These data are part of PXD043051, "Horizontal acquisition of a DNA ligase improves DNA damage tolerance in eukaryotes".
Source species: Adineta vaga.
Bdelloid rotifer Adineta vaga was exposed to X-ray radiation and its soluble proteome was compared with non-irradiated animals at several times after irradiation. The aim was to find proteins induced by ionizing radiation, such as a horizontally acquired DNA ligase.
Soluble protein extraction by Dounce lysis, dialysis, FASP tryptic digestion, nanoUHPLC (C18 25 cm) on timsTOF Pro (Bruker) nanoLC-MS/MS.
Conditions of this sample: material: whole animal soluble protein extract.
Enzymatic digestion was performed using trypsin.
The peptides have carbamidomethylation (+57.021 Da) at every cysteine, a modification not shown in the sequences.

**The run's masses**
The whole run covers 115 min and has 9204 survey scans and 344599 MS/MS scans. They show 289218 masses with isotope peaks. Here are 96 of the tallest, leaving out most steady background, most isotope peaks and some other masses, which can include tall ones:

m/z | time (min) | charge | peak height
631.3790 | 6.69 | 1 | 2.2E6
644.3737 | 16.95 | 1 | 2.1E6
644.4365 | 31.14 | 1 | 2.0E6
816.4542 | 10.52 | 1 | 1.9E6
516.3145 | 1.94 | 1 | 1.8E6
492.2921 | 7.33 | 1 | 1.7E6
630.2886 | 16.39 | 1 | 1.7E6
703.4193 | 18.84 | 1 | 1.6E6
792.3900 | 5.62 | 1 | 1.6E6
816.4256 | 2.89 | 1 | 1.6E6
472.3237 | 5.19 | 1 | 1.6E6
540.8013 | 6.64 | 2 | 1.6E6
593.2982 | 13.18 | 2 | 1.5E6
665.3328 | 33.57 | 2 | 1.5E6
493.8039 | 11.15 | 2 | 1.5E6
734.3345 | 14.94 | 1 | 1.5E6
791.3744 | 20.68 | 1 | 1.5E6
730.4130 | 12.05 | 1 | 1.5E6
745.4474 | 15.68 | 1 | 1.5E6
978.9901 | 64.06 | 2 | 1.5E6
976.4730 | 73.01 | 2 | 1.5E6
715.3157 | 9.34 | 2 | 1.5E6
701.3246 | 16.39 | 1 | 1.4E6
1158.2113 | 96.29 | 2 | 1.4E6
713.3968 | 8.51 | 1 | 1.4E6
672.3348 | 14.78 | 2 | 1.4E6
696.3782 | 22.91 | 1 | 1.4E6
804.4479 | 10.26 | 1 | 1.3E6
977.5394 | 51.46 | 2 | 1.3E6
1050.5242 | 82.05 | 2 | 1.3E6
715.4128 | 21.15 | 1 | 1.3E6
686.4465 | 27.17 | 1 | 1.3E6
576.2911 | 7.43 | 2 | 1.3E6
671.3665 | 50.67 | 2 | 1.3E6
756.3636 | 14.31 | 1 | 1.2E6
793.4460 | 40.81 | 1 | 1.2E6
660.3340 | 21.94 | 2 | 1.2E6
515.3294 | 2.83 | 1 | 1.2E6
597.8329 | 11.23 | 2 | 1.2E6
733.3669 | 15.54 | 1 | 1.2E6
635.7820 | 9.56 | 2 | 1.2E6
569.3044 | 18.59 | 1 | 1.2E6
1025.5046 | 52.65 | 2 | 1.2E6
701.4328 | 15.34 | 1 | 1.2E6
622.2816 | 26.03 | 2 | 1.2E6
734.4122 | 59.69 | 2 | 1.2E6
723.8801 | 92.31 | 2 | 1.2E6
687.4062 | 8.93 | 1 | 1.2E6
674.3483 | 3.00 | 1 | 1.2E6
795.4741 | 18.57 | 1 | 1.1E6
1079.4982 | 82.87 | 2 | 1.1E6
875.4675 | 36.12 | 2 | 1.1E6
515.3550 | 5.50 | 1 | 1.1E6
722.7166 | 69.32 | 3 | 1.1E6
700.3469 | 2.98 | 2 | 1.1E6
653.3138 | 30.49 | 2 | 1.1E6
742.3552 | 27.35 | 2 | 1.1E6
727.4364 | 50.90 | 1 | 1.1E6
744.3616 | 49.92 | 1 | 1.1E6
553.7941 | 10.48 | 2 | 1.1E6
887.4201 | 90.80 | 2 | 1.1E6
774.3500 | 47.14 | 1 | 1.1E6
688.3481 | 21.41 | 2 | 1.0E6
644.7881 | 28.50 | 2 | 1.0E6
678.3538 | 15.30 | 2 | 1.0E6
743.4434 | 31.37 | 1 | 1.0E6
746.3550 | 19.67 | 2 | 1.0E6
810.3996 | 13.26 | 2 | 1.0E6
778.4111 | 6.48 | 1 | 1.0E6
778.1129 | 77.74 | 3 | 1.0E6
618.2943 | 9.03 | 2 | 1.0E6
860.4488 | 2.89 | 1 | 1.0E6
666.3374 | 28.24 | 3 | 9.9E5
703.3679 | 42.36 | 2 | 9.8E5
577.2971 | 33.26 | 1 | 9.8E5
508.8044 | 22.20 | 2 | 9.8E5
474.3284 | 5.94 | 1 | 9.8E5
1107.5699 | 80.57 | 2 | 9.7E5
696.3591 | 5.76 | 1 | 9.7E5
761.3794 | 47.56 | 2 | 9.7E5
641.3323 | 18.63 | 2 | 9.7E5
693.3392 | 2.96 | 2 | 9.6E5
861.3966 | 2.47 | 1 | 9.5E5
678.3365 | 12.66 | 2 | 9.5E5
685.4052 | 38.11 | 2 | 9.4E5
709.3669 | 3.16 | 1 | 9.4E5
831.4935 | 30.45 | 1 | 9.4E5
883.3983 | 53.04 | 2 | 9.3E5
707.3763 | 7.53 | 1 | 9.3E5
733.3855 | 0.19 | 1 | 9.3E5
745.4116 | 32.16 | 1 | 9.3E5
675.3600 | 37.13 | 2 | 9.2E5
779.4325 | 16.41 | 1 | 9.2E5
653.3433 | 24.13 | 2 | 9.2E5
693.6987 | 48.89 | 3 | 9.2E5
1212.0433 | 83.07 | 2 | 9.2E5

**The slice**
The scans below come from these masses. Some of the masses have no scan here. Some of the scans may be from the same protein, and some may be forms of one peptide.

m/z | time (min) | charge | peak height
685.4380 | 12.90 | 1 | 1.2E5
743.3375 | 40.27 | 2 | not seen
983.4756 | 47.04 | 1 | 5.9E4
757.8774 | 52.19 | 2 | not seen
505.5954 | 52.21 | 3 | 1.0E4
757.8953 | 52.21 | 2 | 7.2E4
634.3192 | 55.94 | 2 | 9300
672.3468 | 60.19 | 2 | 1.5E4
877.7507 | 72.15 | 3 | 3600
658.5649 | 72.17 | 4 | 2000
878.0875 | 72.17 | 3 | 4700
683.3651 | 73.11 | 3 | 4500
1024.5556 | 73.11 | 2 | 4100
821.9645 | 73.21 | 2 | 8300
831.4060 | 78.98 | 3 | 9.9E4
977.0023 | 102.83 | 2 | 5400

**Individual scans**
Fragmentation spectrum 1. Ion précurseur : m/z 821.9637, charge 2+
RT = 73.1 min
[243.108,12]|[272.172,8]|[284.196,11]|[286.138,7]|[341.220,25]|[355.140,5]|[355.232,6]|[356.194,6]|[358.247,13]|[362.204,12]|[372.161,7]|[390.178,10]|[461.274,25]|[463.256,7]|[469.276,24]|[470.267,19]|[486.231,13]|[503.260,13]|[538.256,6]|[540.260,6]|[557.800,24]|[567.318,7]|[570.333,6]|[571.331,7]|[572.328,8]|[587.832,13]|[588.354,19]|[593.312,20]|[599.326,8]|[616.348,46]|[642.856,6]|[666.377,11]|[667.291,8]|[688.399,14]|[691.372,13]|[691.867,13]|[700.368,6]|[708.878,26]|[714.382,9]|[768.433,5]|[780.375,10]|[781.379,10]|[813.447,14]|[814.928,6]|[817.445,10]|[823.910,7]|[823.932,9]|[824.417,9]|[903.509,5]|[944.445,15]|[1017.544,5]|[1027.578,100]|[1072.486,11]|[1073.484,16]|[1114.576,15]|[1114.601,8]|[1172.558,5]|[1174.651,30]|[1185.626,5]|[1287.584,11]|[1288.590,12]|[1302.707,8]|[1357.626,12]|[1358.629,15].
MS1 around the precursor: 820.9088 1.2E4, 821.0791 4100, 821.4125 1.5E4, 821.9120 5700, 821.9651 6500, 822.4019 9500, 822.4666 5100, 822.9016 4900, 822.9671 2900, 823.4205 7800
Peptide call: LINQFPLENIVTNK, 99%
Fragment ions: internal-NQ 243.108, b3 341.220, internal-INQ 356.194, y3 362.204, internal-NQF 390.178, y4 461.274, b4 469.276, internal-INQF 503.260, internal-PLENI 567.318, y10²⁺ 587.832, a5 588.354, b5-NH3 599.326, b5 616.348, y11-H2O²⁺ 642.856, y6 688.399, y12-NH3²⁺ 700.368, y12²⁺ 708.878, p-NH3²⁺ 813.447, y7 817.445, y9 1027.578, y10 1174.651, y11 1302.707
Further peaks fit a co-eluting peptide: AIVADVEYLEFEDK, 2+, precursor 820.91. Ions: b3 284.196, b4 355.232, y4 538.256, y5 667.291, y6 780.375, y8 1072.486, y11 1357.626

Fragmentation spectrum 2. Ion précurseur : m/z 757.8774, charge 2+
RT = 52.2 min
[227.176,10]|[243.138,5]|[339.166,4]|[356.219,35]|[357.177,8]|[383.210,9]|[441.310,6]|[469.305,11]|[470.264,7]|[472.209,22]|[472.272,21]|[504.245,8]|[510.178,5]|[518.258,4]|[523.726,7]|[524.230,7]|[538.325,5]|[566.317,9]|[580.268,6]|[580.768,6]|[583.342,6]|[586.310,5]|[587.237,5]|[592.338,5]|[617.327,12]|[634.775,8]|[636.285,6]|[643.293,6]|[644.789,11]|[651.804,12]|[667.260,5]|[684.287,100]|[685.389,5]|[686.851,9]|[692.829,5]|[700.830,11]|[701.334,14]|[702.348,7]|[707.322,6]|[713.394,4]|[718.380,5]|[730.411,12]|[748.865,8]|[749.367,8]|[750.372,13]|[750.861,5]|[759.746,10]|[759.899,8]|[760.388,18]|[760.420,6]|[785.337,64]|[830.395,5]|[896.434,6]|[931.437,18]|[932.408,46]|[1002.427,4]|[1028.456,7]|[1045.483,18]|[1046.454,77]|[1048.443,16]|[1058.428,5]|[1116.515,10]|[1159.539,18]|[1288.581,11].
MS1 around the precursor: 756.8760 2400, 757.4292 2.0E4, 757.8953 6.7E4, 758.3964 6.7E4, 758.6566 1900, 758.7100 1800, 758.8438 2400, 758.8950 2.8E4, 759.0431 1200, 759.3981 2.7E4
Peptide call: LLEINFTPDCHR, 99%
Fragment ions: b2 227.176, internal-EIN-H2O 339.166, b3 356.219, internal-EIN 357.177, a4 441.310, b4 469.305, internal-LEIN 470.264, y3 472.209, internal-EINF 504.245, internal-PDCH 510.178, y8²⁺ 523.726, y8²⁺ M+1 524.230, b5-NH3 566.317, y9²⁺ 580.268, y9²⁺ M+1 580.768, b5 583.342, y4 587.237, y10-NH3²⁺ 636.285, y10²⁺ 644.789, y5-NH3 667.260, y5 684.287, y11-NH3²⁺ 692.829, y11²⁺ 701.334, b6-NH3 713.394, b6 730.411, p-H2O²⁺ 748.865, p-NH3²⁺ 749.367, y6 785.337, y7 932.408, y8-H2O 1028.456, y8 1046.454, y9 1159.539, y10 1288.581

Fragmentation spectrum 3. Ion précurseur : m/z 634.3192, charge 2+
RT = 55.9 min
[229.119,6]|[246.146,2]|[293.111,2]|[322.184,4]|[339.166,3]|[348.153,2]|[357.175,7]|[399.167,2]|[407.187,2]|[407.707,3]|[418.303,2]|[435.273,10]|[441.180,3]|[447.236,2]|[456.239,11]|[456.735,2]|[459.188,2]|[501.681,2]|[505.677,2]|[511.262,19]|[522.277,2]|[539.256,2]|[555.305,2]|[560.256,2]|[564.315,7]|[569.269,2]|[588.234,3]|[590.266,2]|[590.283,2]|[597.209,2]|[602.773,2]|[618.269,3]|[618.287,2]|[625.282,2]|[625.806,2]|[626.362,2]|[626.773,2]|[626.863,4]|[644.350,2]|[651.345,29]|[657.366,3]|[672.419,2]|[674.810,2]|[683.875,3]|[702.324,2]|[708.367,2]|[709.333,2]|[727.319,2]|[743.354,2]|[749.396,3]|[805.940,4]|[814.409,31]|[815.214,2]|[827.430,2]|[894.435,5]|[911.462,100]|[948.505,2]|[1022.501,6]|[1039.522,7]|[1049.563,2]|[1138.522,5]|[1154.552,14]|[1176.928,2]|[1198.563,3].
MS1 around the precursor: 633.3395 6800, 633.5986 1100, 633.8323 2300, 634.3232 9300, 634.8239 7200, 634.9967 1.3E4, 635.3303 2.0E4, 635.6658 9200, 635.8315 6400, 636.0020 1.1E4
Peptide call: IDQPYSEIFR, 99%
Fragment ions: b2 229.119, y2 322.184, b3-H2O 339.166, internal-PYS 348.153, b3 357.175, y6²⁺ 407.707, y3 435.273, y7-H2O²⁺ 447.236, y7²⁺ 456.239, y8-H2O²⁺ 511.262, y4 564.315, y9-NH3²⁺ 569.269, internal-PYSEI 590.283, p-NH3²⁺ 625.806, y5 651.345, y6 814.409, y7-NH3 894.435, y7 911.462, y8-NH3 1022.501, y8 1039.522, y9 1154.552

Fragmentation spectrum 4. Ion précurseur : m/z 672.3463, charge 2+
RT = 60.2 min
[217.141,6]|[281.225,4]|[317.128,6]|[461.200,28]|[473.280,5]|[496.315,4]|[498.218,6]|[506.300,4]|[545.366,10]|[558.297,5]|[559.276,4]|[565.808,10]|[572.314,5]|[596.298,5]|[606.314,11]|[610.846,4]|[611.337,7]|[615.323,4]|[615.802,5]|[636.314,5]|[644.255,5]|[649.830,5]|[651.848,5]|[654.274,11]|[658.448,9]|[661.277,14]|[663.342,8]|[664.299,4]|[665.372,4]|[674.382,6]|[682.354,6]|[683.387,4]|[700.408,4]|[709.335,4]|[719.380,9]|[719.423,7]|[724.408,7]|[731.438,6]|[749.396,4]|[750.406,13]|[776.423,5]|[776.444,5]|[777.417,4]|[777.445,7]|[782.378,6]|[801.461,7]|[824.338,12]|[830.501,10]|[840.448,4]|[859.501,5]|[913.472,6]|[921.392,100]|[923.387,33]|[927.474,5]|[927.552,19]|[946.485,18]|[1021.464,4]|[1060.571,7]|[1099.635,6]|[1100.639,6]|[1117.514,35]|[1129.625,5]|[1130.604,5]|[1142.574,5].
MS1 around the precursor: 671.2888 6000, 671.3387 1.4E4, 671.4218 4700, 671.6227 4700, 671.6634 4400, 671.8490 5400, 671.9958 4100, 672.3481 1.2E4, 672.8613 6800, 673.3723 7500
Peptide call: LLPVPYYCYR, 99%
Fragment ions: y6²⁺ 461.200, y3 498.218, y9²⁺ 615.802, y4-NH3 644.255, y4 661.277, p-H2O²⁺ 663.342, y5 824.338, y6 921.392, y8 1117.514

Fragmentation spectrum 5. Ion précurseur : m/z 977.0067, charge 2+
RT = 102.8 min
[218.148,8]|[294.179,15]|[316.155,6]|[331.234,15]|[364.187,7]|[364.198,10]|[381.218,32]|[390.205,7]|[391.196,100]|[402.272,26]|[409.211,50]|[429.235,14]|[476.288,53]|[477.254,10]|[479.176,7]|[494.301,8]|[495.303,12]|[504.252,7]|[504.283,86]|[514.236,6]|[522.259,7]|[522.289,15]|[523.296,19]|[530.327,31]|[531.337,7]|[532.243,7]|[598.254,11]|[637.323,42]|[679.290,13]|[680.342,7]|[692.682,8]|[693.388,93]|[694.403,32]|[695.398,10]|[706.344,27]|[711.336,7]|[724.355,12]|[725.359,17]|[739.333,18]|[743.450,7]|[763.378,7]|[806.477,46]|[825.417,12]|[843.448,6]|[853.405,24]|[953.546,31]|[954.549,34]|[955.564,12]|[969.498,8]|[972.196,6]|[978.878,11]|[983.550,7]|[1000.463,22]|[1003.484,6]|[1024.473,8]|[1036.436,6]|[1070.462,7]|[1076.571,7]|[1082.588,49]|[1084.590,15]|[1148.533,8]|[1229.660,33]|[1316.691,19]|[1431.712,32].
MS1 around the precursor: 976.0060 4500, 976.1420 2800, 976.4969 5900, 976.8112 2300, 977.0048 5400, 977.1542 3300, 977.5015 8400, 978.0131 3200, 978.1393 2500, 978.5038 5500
Peptide call: (pyro)-QPLSIDSFEFLYQALAK, 99%
Fragment ions: y2 218.148, a3 294.179, y3 331.234, internal-EFL 390.205, b4-H2O 391.196, y4 402.272, b4 409.211, internal-LSID 429.235, internal-DSFE 479.176, a5 494.301, b5-H2O 504.283, b5 522.289, y5 530.327, b6 637.323, y6 693.388, b7-H2O 706.344, b7 724.355, y7 806.477, b8-H2O 853.405, y8 953.546, y8 M+1 954.549, b9 1000.463, y9 1082.588, y10 1229.660, y11 1316.691, y12 1431.712

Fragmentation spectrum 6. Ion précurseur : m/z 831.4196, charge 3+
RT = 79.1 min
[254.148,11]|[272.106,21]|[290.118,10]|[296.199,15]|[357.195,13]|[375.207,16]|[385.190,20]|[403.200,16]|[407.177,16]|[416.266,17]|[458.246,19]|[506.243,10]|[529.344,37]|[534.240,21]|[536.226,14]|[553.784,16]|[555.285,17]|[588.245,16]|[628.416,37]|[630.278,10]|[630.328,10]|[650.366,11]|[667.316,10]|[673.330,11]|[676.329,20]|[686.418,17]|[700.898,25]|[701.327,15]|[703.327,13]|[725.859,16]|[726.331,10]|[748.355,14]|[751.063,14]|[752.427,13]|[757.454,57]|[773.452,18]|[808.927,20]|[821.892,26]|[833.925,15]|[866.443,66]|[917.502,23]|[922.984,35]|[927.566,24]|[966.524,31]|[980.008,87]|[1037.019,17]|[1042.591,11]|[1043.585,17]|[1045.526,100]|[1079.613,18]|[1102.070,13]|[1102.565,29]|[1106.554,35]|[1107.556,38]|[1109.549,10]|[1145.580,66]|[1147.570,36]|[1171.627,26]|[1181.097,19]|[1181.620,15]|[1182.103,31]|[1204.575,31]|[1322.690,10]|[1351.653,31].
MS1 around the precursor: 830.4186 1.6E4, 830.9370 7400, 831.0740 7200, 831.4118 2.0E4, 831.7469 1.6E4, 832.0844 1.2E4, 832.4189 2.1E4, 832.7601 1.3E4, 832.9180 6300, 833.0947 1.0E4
Peptide call: MASLMNVDTETKEDGIEVILQR, 99%
Fragment ions: b3-H2O 272.106, b3 290.118, a4 375.207, b4-H2O 385.190, b4 403.200, y3 416.266, internal-LMNV 458.246, a5 506.243, y4 529.344, b5 534.240, y5 628.416, b6-H2O 630.278, y11²⁺ 650.366, y12²⁺ 700.898, y6 757.454, y16²⁺ 922.984, y8 927.566, y17²⁺ 980.008, y18-NH3²⁺ 1037.019, y9 1042.591, y18²⁺ 1045.526, y19²⁺ 1102.070, y19²⁺ M+1 1102.565, y20²⁺ 1145.580, y10 1171.627, y21²⁺ 1181.097

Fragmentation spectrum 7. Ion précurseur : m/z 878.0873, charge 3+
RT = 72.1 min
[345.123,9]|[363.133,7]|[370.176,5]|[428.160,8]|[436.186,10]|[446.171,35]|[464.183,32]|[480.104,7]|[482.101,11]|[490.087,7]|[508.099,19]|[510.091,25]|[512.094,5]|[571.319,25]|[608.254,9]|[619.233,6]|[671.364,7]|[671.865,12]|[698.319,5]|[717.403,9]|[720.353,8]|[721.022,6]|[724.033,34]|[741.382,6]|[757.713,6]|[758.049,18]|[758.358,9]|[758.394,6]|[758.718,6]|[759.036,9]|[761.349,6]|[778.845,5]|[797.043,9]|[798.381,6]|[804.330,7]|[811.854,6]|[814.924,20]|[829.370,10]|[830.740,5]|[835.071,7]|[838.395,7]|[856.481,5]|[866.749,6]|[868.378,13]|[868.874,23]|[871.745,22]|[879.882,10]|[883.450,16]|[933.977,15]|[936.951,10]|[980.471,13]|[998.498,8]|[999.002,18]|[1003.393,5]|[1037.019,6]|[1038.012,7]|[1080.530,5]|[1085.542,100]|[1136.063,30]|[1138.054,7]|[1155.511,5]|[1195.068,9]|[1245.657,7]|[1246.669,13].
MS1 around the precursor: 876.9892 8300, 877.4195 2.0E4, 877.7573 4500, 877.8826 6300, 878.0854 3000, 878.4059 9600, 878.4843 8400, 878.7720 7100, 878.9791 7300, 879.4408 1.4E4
Peptide call: ELDDYETHFTVMNYRPNAFLR selected as M+1, 90%
Fragment ions: y6 717.403, y12²⁺ 741.382, y19³⁺ 797.043, y13²⁺ 814.924, y7-NH3 856.481, p-H2O³⁺ 871.745, b14²⁺ 879.882, y14²⁺ 883.450, y15²⁺ 933.977, y16²⁺ 998.498, y16²⁺ M+1 999.002, b8 1003.393, y19²⁺ 1195.068

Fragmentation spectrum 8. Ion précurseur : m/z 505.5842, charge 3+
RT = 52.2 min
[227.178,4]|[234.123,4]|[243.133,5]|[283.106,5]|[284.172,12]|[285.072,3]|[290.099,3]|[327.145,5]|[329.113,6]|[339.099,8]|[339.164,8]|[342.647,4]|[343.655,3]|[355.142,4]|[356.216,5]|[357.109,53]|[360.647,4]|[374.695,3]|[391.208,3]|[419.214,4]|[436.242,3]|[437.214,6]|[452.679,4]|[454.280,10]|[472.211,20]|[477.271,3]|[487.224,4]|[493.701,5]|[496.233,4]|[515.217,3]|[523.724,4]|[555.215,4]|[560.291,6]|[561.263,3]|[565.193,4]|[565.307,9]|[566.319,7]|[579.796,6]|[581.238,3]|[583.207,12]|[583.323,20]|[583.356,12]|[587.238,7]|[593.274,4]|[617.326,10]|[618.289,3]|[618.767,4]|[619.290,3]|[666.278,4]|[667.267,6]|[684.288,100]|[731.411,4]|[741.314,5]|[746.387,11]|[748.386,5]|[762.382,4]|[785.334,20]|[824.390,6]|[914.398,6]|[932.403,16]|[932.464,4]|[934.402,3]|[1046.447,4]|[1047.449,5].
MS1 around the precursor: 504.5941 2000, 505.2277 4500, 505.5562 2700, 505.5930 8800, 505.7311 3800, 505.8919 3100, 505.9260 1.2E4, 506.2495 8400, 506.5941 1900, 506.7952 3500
The same neutral mass as scan 2, in a different charge state and at about the same time. Shared peaks include scan 2's b5, y3, y4, y5, y6, y7, y8 and y8²⁺.
Peptide call: LLEINFTPDCHR, 99%
Fragment ions: b2 227.178, internal-LE 243.133, y5²⁺ 342.647, b3 356.216, y3 472.211, y8-NH3²⁺ 515.217, y8²⁺ 523.724, b5-NH3 566.319, b5 583.356, y4 587.238, y5-H2O 666.278, y5-NH3 667.267, y5 684.288, y6 785.334, y7-H2O 914.398, y7 932.403, y8 1046.447, y8 M+1 1047.449

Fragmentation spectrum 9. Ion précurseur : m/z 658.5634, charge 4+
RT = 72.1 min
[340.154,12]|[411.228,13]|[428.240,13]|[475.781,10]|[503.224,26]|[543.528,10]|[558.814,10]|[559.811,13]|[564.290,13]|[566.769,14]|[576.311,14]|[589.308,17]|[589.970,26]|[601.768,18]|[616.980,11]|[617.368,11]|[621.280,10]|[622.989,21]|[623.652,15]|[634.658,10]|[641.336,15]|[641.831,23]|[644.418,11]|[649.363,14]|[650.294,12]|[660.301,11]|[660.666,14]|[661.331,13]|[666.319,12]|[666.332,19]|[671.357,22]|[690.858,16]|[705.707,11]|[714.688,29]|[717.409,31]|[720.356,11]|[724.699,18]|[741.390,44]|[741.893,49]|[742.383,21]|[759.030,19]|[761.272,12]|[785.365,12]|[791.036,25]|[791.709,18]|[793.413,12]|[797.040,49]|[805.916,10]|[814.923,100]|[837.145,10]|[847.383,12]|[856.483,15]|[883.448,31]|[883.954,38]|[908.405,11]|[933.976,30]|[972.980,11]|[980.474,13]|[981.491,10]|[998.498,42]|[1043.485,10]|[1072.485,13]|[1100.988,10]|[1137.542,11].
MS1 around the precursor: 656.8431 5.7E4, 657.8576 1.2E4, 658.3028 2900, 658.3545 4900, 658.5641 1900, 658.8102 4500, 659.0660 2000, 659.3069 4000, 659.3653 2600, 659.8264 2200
Peptide call: ELDDYETHFTVMNYRPNAFLR, 99%
Fragment ions: b3-H2O 340.154, y14³⁺ 589.308, y15³⁺ 622.989, y10²⁺ 641.336, y11²⁺ 690.858, y6 717.409, y17³⁺ 720.356, y12²⁺ 741.390, y12²⁺ M+1 741.893, y19³⁺ 797.040, y13-H2O²⁺ 805.916, y13²⁺ 814.923, y7-NH3 856.483, y14²⁺ 883.448, y14²⁺ M+1 883.954, y15²⁺ 933.976, y16²⁺ 998.498, y18²⁺ 1137.542

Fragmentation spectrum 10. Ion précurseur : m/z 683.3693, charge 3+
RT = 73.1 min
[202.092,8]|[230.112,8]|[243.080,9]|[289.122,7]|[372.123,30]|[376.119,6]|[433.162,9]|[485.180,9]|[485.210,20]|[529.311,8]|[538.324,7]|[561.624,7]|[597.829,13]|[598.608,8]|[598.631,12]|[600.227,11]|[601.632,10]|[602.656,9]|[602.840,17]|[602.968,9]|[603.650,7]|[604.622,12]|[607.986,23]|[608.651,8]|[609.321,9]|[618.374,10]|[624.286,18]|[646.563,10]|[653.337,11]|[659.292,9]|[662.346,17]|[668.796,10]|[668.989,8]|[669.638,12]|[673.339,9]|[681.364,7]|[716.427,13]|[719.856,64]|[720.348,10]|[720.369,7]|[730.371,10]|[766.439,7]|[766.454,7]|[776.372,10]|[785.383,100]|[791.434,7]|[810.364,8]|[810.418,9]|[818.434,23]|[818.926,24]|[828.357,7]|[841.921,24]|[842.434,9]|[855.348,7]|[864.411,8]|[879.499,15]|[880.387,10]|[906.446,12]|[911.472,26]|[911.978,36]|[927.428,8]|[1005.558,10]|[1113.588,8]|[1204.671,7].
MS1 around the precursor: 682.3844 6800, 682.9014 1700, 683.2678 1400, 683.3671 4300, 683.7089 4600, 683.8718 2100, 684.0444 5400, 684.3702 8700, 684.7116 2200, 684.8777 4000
Peptide call: LIWGSCKPQVYVDTILR, 90%
Fragment ions: y15³⁺ 607.986, y6 716.427, y14²⁺ 818.434, y7 879.499, y15²⁺ 911.472, y15²⁺ M+1 911.978

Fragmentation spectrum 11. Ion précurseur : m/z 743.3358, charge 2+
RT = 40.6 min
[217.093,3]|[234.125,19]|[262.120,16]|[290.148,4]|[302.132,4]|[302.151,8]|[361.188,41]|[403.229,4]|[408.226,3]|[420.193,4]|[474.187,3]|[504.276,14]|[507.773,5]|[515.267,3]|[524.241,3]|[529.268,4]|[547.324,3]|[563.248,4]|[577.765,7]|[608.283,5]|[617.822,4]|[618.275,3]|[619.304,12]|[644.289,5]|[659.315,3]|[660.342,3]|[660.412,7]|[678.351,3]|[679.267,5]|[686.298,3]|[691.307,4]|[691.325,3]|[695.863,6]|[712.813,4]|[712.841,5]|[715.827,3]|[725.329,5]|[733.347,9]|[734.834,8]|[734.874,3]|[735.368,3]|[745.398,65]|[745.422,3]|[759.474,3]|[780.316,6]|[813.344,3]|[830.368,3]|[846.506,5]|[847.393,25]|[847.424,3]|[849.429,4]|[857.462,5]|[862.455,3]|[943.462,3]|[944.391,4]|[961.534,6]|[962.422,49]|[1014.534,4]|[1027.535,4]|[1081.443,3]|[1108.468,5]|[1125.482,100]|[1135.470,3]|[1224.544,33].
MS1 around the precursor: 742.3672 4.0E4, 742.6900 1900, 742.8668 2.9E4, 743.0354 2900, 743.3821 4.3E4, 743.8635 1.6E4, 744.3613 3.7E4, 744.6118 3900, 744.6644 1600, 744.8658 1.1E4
Peptide call: NFVYDNNDTLDR, 99%
Fragment ions: a2 234.125, b2 262.120, y2 290.148, b3 361.188, y3 403.229, y4 504.276, b4 524.241, y9²⁺ 563.248, y5 619.304, y6 733.347, p-NH3²⁺ 734.834, y7-NH3 830.368, y7 847.393, y8-H2O 944.391, y8 962.422, y9-NH3 1108.468, y9 1125.482, y10 1224.544

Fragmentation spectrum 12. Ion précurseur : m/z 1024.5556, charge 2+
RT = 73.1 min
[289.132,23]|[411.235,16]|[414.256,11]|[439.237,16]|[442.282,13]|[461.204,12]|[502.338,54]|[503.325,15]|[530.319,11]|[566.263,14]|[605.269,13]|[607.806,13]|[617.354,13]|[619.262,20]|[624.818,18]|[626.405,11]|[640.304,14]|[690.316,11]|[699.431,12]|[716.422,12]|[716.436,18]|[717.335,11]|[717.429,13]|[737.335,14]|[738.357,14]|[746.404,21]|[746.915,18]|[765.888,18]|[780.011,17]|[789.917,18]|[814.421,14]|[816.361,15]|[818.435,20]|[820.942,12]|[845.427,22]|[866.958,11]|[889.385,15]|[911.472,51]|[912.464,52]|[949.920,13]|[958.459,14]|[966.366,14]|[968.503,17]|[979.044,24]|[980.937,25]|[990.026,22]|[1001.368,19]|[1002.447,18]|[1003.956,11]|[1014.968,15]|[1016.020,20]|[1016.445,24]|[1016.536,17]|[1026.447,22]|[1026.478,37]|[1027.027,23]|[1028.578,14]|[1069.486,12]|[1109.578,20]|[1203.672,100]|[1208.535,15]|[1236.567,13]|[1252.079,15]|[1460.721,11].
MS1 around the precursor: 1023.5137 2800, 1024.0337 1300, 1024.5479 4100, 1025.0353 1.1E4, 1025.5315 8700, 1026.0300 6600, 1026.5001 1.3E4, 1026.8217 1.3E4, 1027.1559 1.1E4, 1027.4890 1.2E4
The same neutral mass as scan 10, at another charge and at about the same time. Shared peaks include that scan's y6, y14²⁺ and y15²⁺.
Peptide call: LIWGSCKPQVYVDTILR, 99%
Fragment ions: y4 502.338, y5 617.354, y6 716.436, b6 717.335, y12²⁺ 746.404, y13²⁺ 789.917, y14²⁺ 818.435, b7 845.427, y15²⁺ 911.472, p-NH3²⁺ 1016.020, y10 1203.672

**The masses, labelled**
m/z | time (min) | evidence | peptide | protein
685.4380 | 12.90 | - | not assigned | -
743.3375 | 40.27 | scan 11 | NFVYDNNDTLDR | a variant or close relative of Tubulin--tyrosine ligase-like protein 12 SET-like domain-containing protein (A0A814P0F3)
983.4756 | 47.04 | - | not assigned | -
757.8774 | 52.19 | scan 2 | LLEINFTPDCHR | Tubulin--tyrosine ligase-like protein 12 SET-like domain-containing protein (A0A814P0F3)
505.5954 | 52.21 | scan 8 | LLEINFTPDCHR | Tubulin--tyrosine ligase-like protein 12 SET-like domain-containing protein (A0A814P0F3)
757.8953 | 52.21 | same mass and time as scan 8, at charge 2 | LLEINFTPDCHR | Tubulin--tyrosine ligase-like protein 12 SET-like domain-containing protein (A0A814P0F3)
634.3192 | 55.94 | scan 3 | IDQPYSEIFR | a variant or close relative of Tubulin--tyrosine ligase-like protein 12 SET-like domain-containing protein (A0A814P0F3)
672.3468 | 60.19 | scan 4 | LLPVPYYCYR | Uncharacterized protein (A0A814X829)
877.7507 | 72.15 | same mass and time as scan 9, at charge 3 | ELDDYETHFTVMNYRPNAFLR | Tubulin--tyrosine ligase-like protein 12 SET-like domain-containing protein (A0A814P0F3)
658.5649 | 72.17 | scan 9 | ELDDYETHFTVMNYRPNAFLR | Tubulin--tyrosine ligase-like protein 12 SET-like domain-containing protein (A0A814P0F3)
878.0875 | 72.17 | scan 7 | ELDDYETHFTVMNYRPNAFLR selected as M+1 | Tubulin--tyrosine ligase-like protein 12 SET-like domain-containing protein (A0A814P0F3)
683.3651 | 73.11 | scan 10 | LIWGSCKPQVYVDTILR | Uncharacterized protein (A0A814X829)
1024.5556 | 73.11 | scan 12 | LIWGSCKPQVYVDTILR | Uncharacterized protein (A0A814X829)
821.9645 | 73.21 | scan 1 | LINQFPLENIVTNK | Tubulin--tyrosine ligase-like protein 12 SET-like domain-containing protein (A0A814P0F3)
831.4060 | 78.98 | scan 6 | MASLMNVDTETKEDGIEVILQR | Tubulin--tyrosine ligase-like protein 12 SET-like domain-containing protein (A0A814P0F3)
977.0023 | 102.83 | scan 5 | (pyro)-QPLSIDSFEFLYQALAK | Uncharacterized protein (A0A814X829)

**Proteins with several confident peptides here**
- Scans 1, 2, 3, 6, 7, 8, 9 and 11: 6 peptides of Tubulin--tyrosine ligase-like protein 12 SET-like domain-containing protein (XAT740_LOCUS18240, A0A814P0F3, Adineta ricciae) or of its close relatives.
- Scans 4, 5, 10 and 12: 3 peptides of Uncharacterized protein (XAT740_LOCUS24278, A0A814X829, Adineta ricciae). These scans cover residues 11-27, 52-61 and 346-362 of its 402 residues.